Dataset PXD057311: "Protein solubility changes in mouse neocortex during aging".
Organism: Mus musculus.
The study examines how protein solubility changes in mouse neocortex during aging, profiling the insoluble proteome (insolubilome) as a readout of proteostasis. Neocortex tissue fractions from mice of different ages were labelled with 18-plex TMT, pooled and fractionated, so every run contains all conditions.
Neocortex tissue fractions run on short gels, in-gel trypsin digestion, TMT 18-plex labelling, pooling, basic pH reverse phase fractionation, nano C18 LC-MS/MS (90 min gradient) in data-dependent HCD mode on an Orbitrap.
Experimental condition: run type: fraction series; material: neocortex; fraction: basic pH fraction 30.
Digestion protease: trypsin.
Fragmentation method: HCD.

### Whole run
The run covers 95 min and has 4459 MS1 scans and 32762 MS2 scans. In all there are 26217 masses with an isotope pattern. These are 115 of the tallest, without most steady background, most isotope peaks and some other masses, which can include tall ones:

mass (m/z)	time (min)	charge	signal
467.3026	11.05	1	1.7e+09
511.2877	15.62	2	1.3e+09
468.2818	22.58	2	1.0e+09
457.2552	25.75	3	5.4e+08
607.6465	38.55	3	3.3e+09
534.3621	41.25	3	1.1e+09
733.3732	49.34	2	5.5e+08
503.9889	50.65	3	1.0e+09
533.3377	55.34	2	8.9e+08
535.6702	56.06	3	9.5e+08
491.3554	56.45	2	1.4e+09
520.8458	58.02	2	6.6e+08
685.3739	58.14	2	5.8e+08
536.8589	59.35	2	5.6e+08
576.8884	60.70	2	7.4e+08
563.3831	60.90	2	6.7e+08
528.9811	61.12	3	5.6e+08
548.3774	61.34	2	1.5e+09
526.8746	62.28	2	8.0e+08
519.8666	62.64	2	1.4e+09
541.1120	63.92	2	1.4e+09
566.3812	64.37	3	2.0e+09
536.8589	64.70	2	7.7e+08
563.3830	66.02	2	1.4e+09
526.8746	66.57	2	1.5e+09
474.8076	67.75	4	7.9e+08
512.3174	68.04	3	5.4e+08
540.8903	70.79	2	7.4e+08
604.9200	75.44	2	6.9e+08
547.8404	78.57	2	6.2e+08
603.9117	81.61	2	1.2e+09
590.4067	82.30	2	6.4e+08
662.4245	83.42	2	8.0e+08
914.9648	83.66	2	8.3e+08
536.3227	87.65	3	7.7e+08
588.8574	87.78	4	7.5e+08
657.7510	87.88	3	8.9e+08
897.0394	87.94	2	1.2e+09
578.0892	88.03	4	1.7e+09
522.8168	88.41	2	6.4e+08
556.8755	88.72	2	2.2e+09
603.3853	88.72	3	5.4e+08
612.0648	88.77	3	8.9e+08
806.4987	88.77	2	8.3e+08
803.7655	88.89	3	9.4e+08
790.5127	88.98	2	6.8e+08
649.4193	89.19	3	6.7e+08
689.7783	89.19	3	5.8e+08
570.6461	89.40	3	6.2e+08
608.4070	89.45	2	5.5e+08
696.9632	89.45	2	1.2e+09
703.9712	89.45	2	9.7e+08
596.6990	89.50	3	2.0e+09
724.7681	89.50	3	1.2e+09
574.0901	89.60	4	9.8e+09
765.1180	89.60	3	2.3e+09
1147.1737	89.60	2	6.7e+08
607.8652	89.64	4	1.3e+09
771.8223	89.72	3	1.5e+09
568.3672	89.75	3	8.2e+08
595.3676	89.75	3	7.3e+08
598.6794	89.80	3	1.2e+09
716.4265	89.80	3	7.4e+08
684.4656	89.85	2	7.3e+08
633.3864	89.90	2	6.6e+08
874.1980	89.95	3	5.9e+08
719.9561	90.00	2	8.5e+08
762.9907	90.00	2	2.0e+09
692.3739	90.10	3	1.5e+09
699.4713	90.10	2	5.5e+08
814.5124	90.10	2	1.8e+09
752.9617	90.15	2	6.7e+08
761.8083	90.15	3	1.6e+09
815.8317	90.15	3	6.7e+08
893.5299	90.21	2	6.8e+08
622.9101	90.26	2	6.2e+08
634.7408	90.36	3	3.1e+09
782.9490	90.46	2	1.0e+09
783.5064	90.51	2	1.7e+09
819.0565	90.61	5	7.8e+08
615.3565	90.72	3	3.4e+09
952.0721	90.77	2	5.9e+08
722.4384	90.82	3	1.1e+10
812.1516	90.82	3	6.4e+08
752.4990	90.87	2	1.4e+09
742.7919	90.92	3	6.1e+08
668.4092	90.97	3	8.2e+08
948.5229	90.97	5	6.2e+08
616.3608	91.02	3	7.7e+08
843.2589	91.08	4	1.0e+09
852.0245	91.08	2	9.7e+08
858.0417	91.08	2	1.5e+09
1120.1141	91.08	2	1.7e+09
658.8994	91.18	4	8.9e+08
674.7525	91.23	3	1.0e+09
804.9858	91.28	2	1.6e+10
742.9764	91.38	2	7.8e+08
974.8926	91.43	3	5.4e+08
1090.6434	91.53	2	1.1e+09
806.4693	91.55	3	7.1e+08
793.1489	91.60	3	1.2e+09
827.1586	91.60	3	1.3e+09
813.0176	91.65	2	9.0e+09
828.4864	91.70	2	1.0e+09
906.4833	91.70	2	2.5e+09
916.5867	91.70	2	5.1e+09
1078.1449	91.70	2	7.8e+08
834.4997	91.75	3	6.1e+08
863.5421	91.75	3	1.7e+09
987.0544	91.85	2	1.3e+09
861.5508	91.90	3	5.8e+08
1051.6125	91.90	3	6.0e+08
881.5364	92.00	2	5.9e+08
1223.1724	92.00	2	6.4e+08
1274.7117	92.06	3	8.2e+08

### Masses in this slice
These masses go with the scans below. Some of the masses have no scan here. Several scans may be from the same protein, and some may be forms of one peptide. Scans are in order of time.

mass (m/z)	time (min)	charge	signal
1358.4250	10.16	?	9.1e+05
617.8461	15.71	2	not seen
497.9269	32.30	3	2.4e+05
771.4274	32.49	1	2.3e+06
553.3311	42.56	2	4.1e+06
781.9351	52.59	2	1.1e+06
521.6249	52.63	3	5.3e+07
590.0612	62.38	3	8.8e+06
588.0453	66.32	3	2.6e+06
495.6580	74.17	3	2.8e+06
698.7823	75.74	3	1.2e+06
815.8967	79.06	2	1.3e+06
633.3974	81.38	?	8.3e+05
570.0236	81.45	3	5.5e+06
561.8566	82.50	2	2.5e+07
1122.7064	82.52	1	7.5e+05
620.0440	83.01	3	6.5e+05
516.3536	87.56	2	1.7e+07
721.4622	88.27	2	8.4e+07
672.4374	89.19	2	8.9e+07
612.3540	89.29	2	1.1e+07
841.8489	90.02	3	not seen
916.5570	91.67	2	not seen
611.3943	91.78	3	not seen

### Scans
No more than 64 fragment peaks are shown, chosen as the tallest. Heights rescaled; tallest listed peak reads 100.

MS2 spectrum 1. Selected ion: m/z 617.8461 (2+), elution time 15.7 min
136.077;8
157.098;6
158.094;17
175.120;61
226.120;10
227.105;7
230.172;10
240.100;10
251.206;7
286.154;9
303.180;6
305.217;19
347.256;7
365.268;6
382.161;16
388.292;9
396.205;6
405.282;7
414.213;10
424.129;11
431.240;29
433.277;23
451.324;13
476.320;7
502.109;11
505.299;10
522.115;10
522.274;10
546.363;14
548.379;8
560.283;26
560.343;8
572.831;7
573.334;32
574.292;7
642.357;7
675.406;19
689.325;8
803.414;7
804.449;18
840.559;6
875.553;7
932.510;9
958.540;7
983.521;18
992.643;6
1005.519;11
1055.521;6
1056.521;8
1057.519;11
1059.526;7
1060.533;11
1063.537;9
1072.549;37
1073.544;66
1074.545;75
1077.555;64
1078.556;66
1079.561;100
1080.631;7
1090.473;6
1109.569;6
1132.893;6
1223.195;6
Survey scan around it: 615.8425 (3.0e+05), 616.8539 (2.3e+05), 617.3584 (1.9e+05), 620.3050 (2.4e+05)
Plausible peptides:
1) [+304.2071]-QLEEQQR 0.99
Fragment annotation: y1-NH3 158.094, y1 175.120, y2-NH3 286.154, y2 303.180, tag ion 305.217, a1 405.282, y3-NH3 414.213, y3 431.240, b1 433.277, b2 546.363, y4 560.283, b3 675.406, y5 689.325, b4 804.449, b5 932.510

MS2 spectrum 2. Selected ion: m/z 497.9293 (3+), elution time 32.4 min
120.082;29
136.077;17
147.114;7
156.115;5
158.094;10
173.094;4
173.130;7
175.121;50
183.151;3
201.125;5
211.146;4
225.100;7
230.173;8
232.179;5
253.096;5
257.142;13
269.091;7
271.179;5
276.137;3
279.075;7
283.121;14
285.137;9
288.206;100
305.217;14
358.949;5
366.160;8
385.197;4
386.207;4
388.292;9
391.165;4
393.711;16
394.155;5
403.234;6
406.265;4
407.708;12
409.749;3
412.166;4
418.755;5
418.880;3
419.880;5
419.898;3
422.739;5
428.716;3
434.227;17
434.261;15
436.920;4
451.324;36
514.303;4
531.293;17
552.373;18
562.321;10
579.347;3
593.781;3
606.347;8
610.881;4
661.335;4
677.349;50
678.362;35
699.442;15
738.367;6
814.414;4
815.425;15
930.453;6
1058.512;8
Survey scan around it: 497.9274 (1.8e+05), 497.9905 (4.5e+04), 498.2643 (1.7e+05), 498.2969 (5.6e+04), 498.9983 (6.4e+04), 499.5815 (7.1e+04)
Plausible peptides:
1) [+304.2071]-EQDHFQDLR 0.90
Fragment annotation: immonium F 120.082, y1-NH3 158.094, y1 175.121, int(DH-CO) 225.100, int(DH) 253.096, y4-H2O++ 257.142, y2-NH3 271.179, int(FQ) 276.137, int(HF) 285.137, y2 288.206, tag ion 305.217, y3-NH3 386.207, int(FQD) 391.165, y3 403.234, a1 406.265, b4++ 407.708, b1 434.261, y4 531.293, b2 562.321, b7-H2O++ 593.781, y5-NH3 661.335, b3 677.349, y5 678.362, b4 814.414, y6 815.425, y7 930.453, y8 1058.512

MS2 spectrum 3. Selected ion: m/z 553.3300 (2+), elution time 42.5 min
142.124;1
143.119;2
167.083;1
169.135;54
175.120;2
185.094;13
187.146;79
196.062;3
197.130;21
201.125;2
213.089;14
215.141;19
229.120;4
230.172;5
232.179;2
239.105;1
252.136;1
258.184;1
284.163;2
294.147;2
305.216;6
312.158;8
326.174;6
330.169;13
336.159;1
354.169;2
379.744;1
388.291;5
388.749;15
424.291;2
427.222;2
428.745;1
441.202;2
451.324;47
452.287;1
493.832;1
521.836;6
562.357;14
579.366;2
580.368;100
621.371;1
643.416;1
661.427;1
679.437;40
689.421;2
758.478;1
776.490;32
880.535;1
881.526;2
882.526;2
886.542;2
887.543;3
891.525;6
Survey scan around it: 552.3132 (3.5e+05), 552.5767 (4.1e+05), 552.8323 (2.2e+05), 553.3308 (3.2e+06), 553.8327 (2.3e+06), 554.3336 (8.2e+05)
Plausible peptides:
1) [+42.0106]-SVTPEVK[+304.2071] 0.20
2) [+42.0106]-SVTPVEK[+304.2071] 0.10
These differ by one swap of neighbours.
Fragment annotation for the first candidate: a2 201.125, b2 229.120, tag ion 305.216, b3-H2O 312.158, int(PEV) 326.174, b3 330.169, y4-H2O++ 379.744, y4++ 388.749, b4 427.222, y1 451.324, y3-H2O 661.427, y3 679.437, y4-H2O 758.478, y4 776.490

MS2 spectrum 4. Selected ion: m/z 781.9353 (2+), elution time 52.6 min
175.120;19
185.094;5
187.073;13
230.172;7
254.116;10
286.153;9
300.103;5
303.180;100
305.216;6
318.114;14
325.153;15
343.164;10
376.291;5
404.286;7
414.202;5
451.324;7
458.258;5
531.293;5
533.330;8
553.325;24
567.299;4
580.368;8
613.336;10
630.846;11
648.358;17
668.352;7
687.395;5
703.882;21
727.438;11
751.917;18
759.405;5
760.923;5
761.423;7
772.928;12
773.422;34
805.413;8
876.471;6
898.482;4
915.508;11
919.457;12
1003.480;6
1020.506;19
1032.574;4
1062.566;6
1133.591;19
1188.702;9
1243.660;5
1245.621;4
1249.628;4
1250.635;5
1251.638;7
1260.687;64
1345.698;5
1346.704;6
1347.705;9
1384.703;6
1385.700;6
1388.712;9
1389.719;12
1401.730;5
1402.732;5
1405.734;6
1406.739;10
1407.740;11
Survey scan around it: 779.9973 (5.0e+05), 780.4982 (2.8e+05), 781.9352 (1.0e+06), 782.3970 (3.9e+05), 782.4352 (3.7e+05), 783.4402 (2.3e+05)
Plausible peptides:
1) [+304.2071]-VEDVERLDQR 0.99
Fragment annotation: y1 175.120, y2-NH3 286.153, y2 303.180, tag ion 305.216, a1 376.291, b1 404.286, y7++ 458.258, y4 531.293, b2 533.330, b8++ 630.846, b3 648.358, y5 687.395, p-H2O++ 772.928, p-NH3++ 773.422, b5 876.471, y7-NH3 898.482, y7 915.508, b6 1032.574, b8-NH3 1243.660, b8 1260.687

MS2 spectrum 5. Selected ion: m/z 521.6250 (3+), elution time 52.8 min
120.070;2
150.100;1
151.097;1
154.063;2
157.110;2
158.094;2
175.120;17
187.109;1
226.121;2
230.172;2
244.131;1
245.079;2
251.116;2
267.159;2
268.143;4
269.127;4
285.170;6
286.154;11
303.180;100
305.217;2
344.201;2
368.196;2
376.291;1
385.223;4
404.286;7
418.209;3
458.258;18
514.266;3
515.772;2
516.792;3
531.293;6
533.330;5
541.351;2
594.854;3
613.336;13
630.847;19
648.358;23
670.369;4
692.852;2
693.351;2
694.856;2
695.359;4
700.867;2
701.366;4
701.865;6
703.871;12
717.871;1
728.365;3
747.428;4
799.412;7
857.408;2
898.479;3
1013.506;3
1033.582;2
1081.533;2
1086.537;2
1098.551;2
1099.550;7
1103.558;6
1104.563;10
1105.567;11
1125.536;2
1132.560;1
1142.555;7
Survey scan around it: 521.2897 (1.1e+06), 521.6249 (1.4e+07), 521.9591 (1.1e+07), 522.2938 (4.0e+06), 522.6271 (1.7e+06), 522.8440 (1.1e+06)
The same neutral mass as scan 4, in a different charge state and at about the same time. Shared peaks include that scan's b1, b2, b3, b8++, y1, y2, y4 and y7++.
Plausible peptides:
1) [+304.2071]-VEDVERLDQR 0.99
Fragment annotation: y1-H2O 157.110, y1-NH3 158.094, y1 175.120, int(ED) 245.079, y2-H2O 285.170, y2-NH3 286.154, y2 303.180, tag ion 305.217, y5++ 344.201, a1 376.291, int(VER) 385.223, b1 404.286, y3 418.209, y7++ 458.258, y4-NH3 514.266, y8++ 515.772, b6++ 516.792, y4 531.293, b2 533.330, b8++ 630.847, b3 648.358, y5-NH3 670.369, b4 747.428, y6-NH3 799.412, y7-NH3 898.479, y8-NH3 1013.506, y9-NH3 1142.555

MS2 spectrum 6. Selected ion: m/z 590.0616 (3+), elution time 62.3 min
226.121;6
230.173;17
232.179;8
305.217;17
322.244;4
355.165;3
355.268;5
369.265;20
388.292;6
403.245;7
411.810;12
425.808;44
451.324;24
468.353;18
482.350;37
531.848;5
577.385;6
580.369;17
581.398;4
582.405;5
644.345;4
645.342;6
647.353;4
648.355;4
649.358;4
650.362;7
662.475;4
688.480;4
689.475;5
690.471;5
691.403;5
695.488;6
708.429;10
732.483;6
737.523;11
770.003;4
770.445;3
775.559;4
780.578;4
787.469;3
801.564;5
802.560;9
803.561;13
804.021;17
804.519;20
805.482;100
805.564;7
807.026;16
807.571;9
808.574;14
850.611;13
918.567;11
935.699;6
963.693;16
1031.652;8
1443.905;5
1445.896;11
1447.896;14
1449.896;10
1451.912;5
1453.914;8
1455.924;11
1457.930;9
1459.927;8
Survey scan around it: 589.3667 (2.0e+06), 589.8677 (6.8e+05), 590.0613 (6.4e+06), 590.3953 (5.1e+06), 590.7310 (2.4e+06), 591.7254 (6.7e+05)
Plausible peptides:
1) [+304.2071]-K[+304.2071]LLPQEK[+304.2071] 0.99
Fragment annotation: int(PQ) 226.121, tag ion 305.217, int(PQE) 355.165, b1++ 369.265, y4++ 403.245, b2++ 425.808, y1 451.324, b3++ 482.350, y2 580.369, y3-NH3 691.403, y3 708.429, b1 737.523, y4-H2O 787.469, y4 805.482, b2 850.611, y5 918.567, a3 935.699, b3 963.693, y6 1031.652

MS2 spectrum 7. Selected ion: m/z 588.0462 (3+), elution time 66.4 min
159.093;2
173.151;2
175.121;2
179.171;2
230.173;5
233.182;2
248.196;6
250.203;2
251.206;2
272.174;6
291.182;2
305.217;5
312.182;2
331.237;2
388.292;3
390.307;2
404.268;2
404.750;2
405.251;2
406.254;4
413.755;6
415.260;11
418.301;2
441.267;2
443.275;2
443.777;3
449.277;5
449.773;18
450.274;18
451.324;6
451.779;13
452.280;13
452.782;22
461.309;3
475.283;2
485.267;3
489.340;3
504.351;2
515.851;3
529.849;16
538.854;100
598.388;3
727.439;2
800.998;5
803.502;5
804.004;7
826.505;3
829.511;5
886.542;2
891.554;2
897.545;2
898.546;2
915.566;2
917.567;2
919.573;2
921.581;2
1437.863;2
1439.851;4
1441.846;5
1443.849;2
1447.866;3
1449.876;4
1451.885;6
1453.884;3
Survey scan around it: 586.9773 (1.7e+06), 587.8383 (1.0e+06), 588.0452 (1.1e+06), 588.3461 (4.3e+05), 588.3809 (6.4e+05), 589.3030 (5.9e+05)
Plausible peptides:
1) [+304.2071]-K[+304.2071]QGLFEK[+304.2071] 0.85
Fragment annotation: tag ion 305.217, y5++ 449.277, y1 451.324, y3 727.439, y5 897.545

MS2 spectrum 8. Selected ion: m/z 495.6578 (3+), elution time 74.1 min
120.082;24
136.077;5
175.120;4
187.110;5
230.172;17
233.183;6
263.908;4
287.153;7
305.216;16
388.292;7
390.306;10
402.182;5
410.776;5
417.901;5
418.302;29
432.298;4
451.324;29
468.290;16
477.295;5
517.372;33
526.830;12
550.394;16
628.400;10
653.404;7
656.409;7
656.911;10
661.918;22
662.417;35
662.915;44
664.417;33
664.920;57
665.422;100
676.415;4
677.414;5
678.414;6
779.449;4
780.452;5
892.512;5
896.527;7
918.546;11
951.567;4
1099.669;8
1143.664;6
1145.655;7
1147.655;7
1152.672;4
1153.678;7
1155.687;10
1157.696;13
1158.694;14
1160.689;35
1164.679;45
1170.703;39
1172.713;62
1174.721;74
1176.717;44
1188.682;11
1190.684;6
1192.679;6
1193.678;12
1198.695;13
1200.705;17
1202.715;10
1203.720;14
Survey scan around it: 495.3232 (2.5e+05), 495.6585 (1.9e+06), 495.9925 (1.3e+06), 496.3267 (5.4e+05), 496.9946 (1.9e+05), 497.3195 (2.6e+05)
Plausible peptides:
1) [+304.2071]-LVFRDVK[+304.2071] 0.95
Fragment annotation: immonium F 120.082, tag ion 305.216, a1 390.306, b4++ 410.776, b1 418.302, y1 451.324, b5++ 468.290, b2 517.372, y2 550.394, y3 665.422, b5-NH3 918.546, y5-NH3 951.567

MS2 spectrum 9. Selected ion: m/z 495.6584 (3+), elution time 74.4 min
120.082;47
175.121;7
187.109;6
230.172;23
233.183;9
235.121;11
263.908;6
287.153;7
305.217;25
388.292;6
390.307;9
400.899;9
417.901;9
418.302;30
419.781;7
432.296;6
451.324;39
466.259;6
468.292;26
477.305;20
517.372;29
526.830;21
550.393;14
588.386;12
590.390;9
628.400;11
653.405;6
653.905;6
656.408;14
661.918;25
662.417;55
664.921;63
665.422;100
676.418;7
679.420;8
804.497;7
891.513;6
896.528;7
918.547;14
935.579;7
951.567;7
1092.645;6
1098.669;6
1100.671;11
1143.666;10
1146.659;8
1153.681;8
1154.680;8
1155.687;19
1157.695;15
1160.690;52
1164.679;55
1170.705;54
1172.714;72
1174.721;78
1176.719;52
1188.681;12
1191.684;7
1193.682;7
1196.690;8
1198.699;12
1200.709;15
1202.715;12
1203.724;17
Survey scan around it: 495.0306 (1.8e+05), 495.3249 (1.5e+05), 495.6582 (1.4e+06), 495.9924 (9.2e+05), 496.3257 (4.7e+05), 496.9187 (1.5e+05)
The same precursor as scan 8 and at about the same time. Recurring here: scan 8's b1, b2, b5++, y1, y2 and y3.
Plausible peptides:
1) [+304.2071]-LVFRDVK[+304.2071] 0.98
Fragment annotation: immonium F 120.082, tag ion 305.217, a1 390.307, b1 418.302, y1 451.324, b5++ 468.292, b2 517.372, y2 550.393, y3 665.422, y4-NH3 804.497, b5-NH3 918.547, b5 935.579, y5-NH3 951.567

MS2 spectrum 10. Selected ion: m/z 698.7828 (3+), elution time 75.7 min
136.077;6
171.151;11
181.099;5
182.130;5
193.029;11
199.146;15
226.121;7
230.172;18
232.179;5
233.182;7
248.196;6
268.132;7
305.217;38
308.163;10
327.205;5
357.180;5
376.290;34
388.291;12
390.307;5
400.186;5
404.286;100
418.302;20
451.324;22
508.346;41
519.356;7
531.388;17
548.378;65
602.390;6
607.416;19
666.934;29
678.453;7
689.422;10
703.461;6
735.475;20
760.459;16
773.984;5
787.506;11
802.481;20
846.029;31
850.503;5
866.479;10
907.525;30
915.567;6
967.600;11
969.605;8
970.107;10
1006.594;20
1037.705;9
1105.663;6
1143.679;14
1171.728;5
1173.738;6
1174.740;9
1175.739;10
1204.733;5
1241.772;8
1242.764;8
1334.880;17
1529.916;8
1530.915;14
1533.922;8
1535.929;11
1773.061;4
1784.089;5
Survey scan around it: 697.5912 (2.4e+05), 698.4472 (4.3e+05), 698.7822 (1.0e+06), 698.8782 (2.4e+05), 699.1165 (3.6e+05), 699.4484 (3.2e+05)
Plausible peptides:
1) [+304.2071]-VPTSAPSLGK[+304.2071]PK[+304.2071] 0.99
Fragment annotation: tag ion 305.217, int(PTSA) 357.180, a1 376.290, b1 404.286, y1 451.324, y4++ 519.356, y2 548.378, b3 602.390, b4 689.422, y8++ 703.461, b5 760.459, b10++ 773.984, int(PSLGK[+304.2071]) 787.506, y11++ 846.029, y4 1037.705, y7 1334.880

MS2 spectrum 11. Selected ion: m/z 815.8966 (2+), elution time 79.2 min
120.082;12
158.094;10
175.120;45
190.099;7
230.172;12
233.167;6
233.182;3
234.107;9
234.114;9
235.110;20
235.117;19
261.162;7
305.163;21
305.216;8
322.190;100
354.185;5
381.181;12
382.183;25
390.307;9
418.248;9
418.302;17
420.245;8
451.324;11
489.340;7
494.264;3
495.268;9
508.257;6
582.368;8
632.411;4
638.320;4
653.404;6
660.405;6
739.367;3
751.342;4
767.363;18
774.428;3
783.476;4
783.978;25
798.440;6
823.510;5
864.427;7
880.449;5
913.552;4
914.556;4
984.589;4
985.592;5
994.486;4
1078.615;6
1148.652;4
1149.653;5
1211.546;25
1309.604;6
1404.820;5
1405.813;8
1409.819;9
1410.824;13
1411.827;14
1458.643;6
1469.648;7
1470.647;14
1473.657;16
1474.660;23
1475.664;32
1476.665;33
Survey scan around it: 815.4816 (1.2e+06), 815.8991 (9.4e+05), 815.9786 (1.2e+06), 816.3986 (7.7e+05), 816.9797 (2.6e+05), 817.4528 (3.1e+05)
Plausible peptides:
1) [+304.2071]-DSMEINEADFR 0.99
Fragment annotation: immonium F 120.082, y1-NH3 158.094, y1 175.120, y2-NH3 305.163, tag ion 305.216, y2 322.190, b1 420.245, y4 508.257, b3 638.320, a4 739.367, y6 751.342, b4 767.363, y7 864.427, b5 880.449, b6 994.486, y10 1211.546, b9 1309.604

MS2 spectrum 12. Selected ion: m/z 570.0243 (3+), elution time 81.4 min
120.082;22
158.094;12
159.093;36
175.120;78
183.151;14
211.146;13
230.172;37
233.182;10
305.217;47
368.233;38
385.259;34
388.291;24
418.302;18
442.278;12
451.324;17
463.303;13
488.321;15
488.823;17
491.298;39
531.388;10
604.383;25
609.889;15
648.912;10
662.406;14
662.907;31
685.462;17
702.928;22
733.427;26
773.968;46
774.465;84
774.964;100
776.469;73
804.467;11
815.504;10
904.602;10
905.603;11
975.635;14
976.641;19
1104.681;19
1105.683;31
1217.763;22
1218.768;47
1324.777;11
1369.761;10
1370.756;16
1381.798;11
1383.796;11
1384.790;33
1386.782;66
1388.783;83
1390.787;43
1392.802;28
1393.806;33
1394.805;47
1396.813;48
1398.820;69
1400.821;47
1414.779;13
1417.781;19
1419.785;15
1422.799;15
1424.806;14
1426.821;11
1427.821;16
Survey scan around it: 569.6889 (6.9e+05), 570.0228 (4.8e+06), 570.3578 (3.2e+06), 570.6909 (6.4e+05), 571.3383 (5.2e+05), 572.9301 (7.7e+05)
Plausible peptides:
1) [+304.2071]-WLEASK[+304.2071]PLR 0.99
Fragment annotation: y1-NH3 158.094, immonium W 159.093, y1 175.120, tag ion 305.217, y3-NH3 368.233, y3 385.259, a1 463.303, y6++ 488.321, y6++ isotope 488.823, b1 491.298, b2 604.383, b6++ 662.406, b3 733.427, a4 776.469, b4 804.467, y5 904.602, y5 isotope 905.603, y6 975.635, y7 1104.681, y8 1217.763

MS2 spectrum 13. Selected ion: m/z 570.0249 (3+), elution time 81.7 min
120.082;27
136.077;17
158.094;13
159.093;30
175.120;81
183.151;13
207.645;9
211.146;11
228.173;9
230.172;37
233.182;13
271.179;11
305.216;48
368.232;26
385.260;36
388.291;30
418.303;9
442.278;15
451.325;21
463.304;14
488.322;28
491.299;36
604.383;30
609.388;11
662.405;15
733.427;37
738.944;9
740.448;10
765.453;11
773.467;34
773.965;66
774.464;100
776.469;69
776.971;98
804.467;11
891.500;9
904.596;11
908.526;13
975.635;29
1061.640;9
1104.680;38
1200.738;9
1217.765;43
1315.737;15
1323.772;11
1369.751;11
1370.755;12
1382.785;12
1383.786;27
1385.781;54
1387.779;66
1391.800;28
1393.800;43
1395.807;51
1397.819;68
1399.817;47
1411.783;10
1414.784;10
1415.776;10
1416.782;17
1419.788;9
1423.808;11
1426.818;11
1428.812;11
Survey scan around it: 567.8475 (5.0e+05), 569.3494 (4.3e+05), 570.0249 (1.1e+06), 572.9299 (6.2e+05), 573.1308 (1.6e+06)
The same precursor as scan 12 and at about the same time. The peaks in common include that scan's b6++, y1, y3, y5, y6, y6++, y7 and y8.
Plausible peptides:
1) [+304.2071]-WLEASK[+304.2071]PLR 0.99
Fragment annotation: y1-NH3 158.094, immonium W 159.093, y1 175.120, y2-NH3 271.179, tag ion 305.216, y3-NH3 368.232, y3 385.260, a1 463.304, y6++ 488.322, b1 491.299, b2 604.383, y8++ 609.388, b6++ 662.405, b3 733.427, a4 776.469, b4 804.467, b5 891.500, y5 904.596, y6 975.635, y7 1104.680, y8-NH3 1200.738, y8 1217.765

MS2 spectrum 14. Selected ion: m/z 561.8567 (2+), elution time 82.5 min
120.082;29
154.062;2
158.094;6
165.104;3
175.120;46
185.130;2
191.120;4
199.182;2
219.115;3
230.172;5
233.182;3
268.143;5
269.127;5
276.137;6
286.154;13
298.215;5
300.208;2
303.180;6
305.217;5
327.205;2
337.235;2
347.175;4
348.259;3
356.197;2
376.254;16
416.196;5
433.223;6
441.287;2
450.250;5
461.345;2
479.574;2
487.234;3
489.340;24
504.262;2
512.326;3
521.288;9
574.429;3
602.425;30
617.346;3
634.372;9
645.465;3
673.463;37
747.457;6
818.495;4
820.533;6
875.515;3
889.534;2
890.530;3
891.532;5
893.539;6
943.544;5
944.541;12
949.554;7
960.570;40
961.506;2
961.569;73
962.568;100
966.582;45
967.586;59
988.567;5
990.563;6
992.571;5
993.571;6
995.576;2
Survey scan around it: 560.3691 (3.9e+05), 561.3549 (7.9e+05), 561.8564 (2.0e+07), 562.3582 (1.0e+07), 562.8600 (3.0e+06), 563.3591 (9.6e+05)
Plausible peptides:
1) [+304.2071]-ALLAFQR 0.99
Fragment annotation: immonium F 120.082, y1-NH3 158.094, y1 175.120, y2-NH3 286.154, int(LLA) 298.215, y2 303.180, tag ion 305.217, int(AFQ) 347.175, a1 348.259, b1 376.254, y3-NH3 433.223, y3 450.250, a2 461.345, b2 489.340, y4-NH3 504.262, y4 521.288, a3 574.429, b3 602.425, y5-NH3 617.346, y5 634.372, a4 645.465, b4 673.463, y6 747.457, b5 820.533

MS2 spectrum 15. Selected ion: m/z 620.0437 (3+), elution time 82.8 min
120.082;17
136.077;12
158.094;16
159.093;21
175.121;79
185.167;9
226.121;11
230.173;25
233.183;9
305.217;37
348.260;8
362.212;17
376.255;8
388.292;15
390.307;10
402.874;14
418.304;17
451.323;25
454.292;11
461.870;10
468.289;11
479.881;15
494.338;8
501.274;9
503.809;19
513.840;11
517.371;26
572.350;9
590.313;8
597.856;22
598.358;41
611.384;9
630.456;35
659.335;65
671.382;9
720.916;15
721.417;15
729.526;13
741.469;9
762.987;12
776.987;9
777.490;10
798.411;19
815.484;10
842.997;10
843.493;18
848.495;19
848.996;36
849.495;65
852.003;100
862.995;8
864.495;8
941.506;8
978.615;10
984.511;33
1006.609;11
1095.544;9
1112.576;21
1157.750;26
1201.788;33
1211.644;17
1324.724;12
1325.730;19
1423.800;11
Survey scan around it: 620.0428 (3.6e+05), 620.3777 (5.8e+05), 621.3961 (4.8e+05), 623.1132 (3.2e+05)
Plausible peptides:
1) [+304.2071]-IVLVQSVRPGGAAMR 0.99
Fragment annotation: y1-NH3 158.094, y1 175.121, tag ion 305.217, a1 390.307, b1 418.304, y10++ 501.274, b2 517.371, b3 630.456, y7 659.335, y13++ 671.382, y14++ 720.916, y14++ isotope 721.417, b4 729.526, b12++ 741.469, b13++ 776.987, b13++ isotope 777.490, y8-NH3 798.411, y10-NH3 984.511, y11-NH3 1112.576, y12-NH3 1211.644, y13-NH3 1324.724, y13-NH3 isotope 1325.730, y14-NH3 1423.800

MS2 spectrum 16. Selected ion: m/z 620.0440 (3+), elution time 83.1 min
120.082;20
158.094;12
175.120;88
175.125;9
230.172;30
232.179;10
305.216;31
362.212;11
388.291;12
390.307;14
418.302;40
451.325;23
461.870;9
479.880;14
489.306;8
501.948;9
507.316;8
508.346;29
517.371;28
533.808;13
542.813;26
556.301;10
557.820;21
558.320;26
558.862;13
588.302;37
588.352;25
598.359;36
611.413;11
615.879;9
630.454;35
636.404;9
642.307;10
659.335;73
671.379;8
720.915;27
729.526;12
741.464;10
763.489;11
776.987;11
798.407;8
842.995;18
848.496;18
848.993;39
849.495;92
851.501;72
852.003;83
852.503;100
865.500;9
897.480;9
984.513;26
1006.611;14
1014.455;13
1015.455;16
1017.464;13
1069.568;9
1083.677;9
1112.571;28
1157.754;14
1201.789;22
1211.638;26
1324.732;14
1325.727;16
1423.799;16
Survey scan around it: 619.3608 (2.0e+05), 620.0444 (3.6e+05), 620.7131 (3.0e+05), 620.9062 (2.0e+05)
Same precursor as scan 15 and at about the same time. Shared peaks include that scan's b3, b4, b12++, b13++, y1, y7, y13++ and y14++.
Plausible peptides:
1) [+304.2071]-IVLVQSVRPGGAAMR 0.99
Fragment annotation: y1-NH3 158.094, y1 175.120, tag ion 305.216, a1 390.307, b1 418.302, b2 517.371, y11-H2O++ 556.301, b3 630.454, y7-NH3 642.307, y7 659.335, y13++ 671.379, y14++ 720.915, b4 729.526, b12++ 741.464, b13++ 776.987, y8-NH3 798.407, y9-NH3 897.480, y10-NH3 984.513, y11-NH3 1112.571, y12-NH3 1211.638, y13-NH3 1324.732, y13-NH3 isotope 1325.727, y14-NH3 1423.799

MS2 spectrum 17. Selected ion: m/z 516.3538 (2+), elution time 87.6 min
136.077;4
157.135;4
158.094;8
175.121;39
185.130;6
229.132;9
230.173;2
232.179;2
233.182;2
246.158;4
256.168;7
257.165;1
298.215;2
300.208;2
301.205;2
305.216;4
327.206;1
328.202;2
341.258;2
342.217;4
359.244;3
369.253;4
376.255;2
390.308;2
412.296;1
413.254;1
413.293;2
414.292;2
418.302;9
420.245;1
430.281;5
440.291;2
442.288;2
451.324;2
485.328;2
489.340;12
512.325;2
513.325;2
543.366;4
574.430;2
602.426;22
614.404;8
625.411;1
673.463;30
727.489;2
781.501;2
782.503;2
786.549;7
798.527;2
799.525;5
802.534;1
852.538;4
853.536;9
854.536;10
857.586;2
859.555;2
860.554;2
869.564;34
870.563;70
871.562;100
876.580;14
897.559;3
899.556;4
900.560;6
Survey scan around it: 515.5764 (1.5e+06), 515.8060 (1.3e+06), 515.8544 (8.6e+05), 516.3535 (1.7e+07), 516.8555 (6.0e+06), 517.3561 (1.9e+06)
Plausible peptides:
1) [+304.2071]-LALALAR 0.99
Fragment annotation: y1-NH3 158.094, y1 175.121, y2-NH3 229.132, y2 246.158, int(ALA) 256.168, int(LAL) 298.215, tag ion 305.216, y3-NH3 342.217, y3 359.244, int(ALAL) 369.253, a1 390.308, y4-NH3 413.254, b1 418.302, y4 430.281, b2 489.340, y5 543.366, a3 574.430, b3 602.426, y6 614.404, b4 673.463, b5 786.549, b6 857.586

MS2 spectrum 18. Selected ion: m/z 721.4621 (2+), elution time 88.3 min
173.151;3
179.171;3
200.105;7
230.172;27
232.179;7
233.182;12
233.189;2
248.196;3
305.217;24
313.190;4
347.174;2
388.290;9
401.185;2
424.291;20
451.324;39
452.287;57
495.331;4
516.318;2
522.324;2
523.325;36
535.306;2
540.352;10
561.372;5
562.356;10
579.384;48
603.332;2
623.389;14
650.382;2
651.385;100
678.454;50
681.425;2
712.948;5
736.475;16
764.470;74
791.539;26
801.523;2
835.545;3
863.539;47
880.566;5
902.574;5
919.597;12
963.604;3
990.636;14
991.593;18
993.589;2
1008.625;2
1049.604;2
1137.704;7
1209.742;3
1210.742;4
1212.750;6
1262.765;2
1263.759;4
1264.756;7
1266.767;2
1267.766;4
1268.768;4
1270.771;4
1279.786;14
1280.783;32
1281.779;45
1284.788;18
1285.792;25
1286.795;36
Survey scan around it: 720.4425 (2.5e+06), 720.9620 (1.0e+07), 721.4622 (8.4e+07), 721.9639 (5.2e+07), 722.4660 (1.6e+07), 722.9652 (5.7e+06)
Plausible peptides:
1) [+304.2071]-FAQIVQK[+304.2071] 0.99
Fragment annotation: int(AQ) 200.105, tag ion 305.217, int(AQI) 313.190, a1 424.291, y1 451.324, b1 452.287, a2 495.331, b2 523.325, y2-H2O 561.372, y2-NH3 562.356, y2 579.384, a3 623.389, b3 651.385, y3 678.454, p-NH3++ 712.948, a4 736.475, b4 764.470, y4 791.539, a5 835.545, b5 863.539, y5-NH3 902.574, y5 919.597, a6 963.604, y6 990.636, b6 991.593

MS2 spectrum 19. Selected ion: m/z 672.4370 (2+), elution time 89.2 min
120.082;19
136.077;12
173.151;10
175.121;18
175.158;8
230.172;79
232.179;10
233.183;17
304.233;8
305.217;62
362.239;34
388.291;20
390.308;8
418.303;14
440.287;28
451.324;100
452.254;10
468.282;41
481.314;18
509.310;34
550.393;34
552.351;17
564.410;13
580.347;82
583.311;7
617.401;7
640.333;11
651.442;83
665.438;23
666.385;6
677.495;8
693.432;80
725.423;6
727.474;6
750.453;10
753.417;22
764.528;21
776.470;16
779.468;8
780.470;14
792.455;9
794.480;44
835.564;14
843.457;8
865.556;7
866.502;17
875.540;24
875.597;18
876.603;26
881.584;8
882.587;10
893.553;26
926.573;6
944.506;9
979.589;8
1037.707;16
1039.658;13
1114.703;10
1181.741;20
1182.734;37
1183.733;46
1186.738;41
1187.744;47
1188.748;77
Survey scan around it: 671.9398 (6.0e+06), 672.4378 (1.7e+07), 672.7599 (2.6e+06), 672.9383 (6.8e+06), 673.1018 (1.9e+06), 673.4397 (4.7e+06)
Plausible peptides:
1) [+304.2071]-GFAITVK[+304.2071] 0.99
Fragment annotation: immonium F 120.082, tag ion 305.217, b1 362.239, y1 451.324, a2 481.314, b2 509.310, y2 550.393, a3 552.351, b3 580.347, y3 651.442, a4 665.438, b4 693.432, y4 764.528, b5-H2O 776.470, b5 794.480, y5 835.564, a6 865.556, b6-H2O 875.540, b6 893.553

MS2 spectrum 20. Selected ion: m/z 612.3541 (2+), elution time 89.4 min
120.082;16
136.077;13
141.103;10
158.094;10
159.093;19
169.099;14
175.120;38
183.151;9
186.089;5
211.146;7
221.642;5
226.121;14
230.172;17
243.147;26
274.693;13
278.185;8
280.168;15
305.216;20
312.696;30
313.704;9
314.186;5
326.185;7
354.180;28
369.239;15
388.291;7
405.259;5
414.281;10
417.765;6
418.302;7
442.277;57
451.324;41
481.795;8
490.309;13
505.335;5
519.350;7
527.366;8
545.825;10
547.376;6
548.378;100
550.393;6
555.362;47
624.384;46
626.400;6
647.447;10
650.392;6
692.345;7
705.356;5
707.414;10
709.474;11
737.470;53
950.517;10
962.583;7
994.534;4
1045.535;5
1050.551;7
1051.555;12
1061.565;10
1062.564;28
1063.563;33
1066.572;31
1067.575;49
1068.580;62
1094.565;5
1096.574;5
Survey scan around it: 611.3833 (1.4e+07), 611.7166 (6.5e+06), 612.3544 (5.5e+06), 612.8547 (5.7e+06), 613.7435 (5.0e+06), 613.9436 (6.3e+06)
Plausible peptides:
1) [+304.2071]-TLMGWGVR 0.90
Fragment annotation: y1-NH3 158.094, immonium W 159.093, y1 175.120, tag ion 305.216, y3-NH3 314.186, b2 519.350, b3 650.392, y6 705.356, b4 707.414, b6 950.517

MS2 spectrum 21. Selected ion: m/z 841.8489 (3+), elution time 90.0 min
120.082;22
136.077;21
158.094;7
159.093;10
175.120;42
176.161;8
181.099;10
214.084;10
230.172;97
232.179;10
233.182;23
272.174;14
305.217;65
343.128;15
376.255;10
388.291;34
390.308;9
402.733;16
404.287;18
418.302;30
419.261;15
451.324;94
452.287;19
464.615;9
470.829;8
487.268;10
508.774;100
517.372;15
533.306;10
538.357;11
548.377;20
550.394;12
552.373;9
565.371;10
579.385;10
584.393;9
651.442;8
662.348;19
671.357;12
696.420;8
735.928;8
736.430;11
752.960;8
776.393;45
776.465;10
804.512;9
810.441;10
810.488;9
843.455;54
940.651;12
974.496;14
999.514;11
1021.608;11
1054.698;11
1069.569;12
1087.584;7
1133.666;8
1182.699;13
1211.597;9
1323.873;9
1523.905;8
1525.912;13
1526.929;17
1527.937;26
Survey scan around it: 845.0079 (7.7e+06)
Plausible peptides:
1) [+304.2071]-NNENPTLLGVLNGK[+304.2071]K[+304.2071] 0.99
Fragment annotation: tag ion 305.217, b1 419.261, y1 451.324, y3++ 470.829, b2 533.306, y5++ 584.393, b3 662.348, b4 776.393, y3 940.651, b6 974.496, y4 1054.698, b7-H2O 1069.569, b7 1087.584, y7 1323.873

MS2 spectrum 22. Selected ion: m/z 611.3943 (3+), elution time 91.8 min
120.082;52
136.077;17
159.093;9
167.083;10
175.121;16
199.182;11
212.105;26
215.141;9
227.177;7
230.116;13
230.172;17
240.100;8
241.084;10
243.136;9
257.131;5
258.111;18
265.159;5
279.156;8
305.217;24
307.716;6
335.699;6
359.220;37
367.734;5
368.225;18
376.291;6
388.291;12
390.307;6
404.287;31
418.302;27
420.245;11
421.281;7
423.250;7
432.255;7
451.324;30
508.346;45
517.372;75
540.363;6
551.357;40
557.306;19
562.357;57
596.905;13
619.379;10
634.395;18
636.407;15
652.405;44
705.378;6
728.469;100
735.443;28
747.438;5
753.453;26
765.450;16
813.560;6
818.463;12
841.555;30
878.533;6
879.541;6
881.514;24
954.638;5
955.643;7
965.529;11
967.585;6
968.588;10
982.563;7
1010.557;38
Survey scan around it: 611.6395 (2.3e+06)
Plausible peptides:
1) [+304.2071]-IVPNILLEQGK[+304.2071] 0.99
Fragment annotation: tag ion 305.217, a1 390.307, b1 418.302, y1 451.324, y2 508.346, b2 517.372, int(PNILL) 551.357, y3-NH3 619.379, y3 636.407, b4 728.469, y4-H2O 747.438, y4 765.450, a5 813.560, b5 841.555, y5 878.533, y5 isotope 879.541, b6 954.638

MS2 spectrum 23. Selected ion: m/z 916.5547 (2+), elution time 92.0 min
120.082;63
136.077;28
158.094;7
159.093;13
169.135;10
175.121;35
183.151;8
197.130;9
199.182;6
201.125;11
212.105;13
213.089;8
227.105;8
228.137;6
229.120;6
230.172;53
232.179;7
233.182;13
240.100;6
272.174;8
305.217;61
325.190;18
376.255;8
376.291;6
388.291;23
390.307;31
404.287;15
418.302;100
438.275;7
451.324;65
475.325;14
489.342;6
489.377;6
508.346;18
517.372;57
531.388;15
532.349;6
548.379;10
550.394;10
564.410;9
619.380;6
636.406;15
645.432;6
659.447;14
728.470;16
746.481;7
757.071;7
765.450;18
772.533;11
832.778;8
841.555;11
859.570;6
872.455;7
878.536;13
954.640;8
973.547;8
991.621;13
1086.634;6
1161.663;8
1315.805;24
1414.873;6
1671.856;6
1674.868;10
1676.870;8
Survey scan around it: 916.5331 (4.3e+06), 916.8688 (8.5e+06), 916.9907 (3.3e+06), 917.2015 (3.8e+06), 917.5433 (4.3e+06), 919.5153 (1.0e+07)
Plausible peptides:
1) [+304.2071]-VAISAIYMDLK[+304.2071] 0.90
2) [+304.2071]-VAIASIYMDLK[+304.2071] 0.05
These differ by one swap of neighbours.
Fragment annotation for the first candidate: immonium Y 136.077, tag ion 305.217, a1 376.291, b1 404.287, y1 451.324, b2 475.325, y2 564.410, b5-H2O 728.470, b5 746.481, b6-H2O 841.555, b6 859.570, y5 973.547, y6 1086.634
Likely also present: [+304.2071]-IVPNILLEQGK[+304.2071] (2+, m/z 916.59): y2 508.346, b2 517.372, y3 636.406, y4 765.450, y5 878.536, b6 954.640, y6 991.621, y9 1315.805, y10 1414.873

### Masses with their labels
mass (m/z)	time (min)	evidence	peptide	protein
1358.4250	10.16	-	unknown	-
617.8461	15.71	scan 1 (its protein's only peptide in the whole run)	[+304.2071]-QLEEQQR	Kif7 (or a close relative) (rests on one peptide)
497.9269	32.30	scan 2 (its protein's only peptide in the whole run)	[+304.2071]-EQDHFQDLR	Dlg5 (rests on one peptide)
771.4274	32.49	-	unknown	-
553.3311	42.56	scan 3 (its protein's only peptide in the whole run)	[+42.0106]-SVTPEVK[+304.2071] (only a guess)	Gpatch4, if the peptide is right (rests on one peptide)
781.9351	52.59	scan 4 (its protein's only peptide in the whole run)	[+304.2071]-VEDVERLDQR	Pygm (rests on one peptide)
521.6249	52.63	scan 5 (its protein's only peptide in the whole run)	[+304.2071]-VEDVERLDQR	Pygm (rests on one peptide)
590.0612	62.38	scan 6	[+304.2071]-K[+304.2071]LLPQEK[+304.2071]	Ptpn3
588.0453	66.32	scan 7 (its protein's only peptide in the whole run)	[+304.2071]-K[+304.2071]QGLFEK[+304.2071]	Eml1 (rests on one peptide)
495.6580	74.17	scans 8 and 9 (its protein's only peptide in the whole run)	[+304.2071]-LVFRDVK[+304.2071]	Gna13 (rests on one peptide)
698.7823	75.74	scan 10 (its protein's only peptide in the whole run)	[+304.2071]-VPTSAPSLGK[+304.2071]PK[+304.2071]	Nckap5l (rests on one peptide)
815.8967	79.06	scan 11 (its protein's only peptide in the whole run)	[+304.2071]-DSMEINEADFR	Arfgef3 (rests on one peptide)
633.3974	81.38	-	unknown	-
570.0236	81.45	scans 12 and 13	[+304.2071]-WLEASK[+304.2071]PLR	Ptpn3
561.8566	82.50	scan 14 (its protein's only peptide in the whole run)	[+304.2071]-ALLAFQR	Ttc7b (rests on one peptide)
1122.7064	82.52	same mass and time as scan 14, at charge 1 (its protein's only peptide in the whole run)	[+304.2071]-ALLAFQR	Ttc7b (rests on one peptide)
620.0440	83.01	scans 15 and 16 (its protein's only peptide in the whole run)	[+304.2071]-IVLVQSVRPGGAAMR	Arhgef11 (rests on one peptide)
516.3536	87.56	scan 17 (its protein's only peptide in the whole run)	[+304.2071]-LALALAR	Grik5 (or a close relative) (rests on one peptide)
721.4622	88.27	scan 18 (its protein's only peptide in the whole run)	[+304.2071]-FAQIVQK[+304.2071]	Timm8b (rests on one peptide)
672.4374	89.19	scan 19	[+304.2071]-GFAITVK[+304.2071]	Agpat4
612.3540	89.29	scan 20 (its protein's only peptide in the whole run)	[+304.2071]-TLMGWGVR	Atg7 (rests on one peptide)
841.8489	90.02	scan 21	[+304.2071]-NNENPTLLGVLNGK[+304.2071]K[+304.2071]	Agpat4
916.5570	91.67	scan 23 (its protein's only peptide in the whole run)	[+304.2071]-VAISAIYMDLK[+304.2071]	Prune1 (rests on one peptide)
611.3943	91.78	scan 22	[+304.2071]-IVPNILLEQGK[+304.2071]	Cs

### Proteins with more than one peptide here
- Scans 6, 12 and 13: 2 peptides of Tyrosine-protein phosphatase non-receptor type 3 (Ptpn3, A2ALK8). These scans cover residues 84-92 and 312-318 of its 913 residues.
- Scans 19 and 21: 2 peptides of 1-acyl-sn-glycerol-3-phosphate acyltransferase delta (Agpat4, Q8K4X7). These scans cover residues 210-216 and 234-248 of its 378 residues.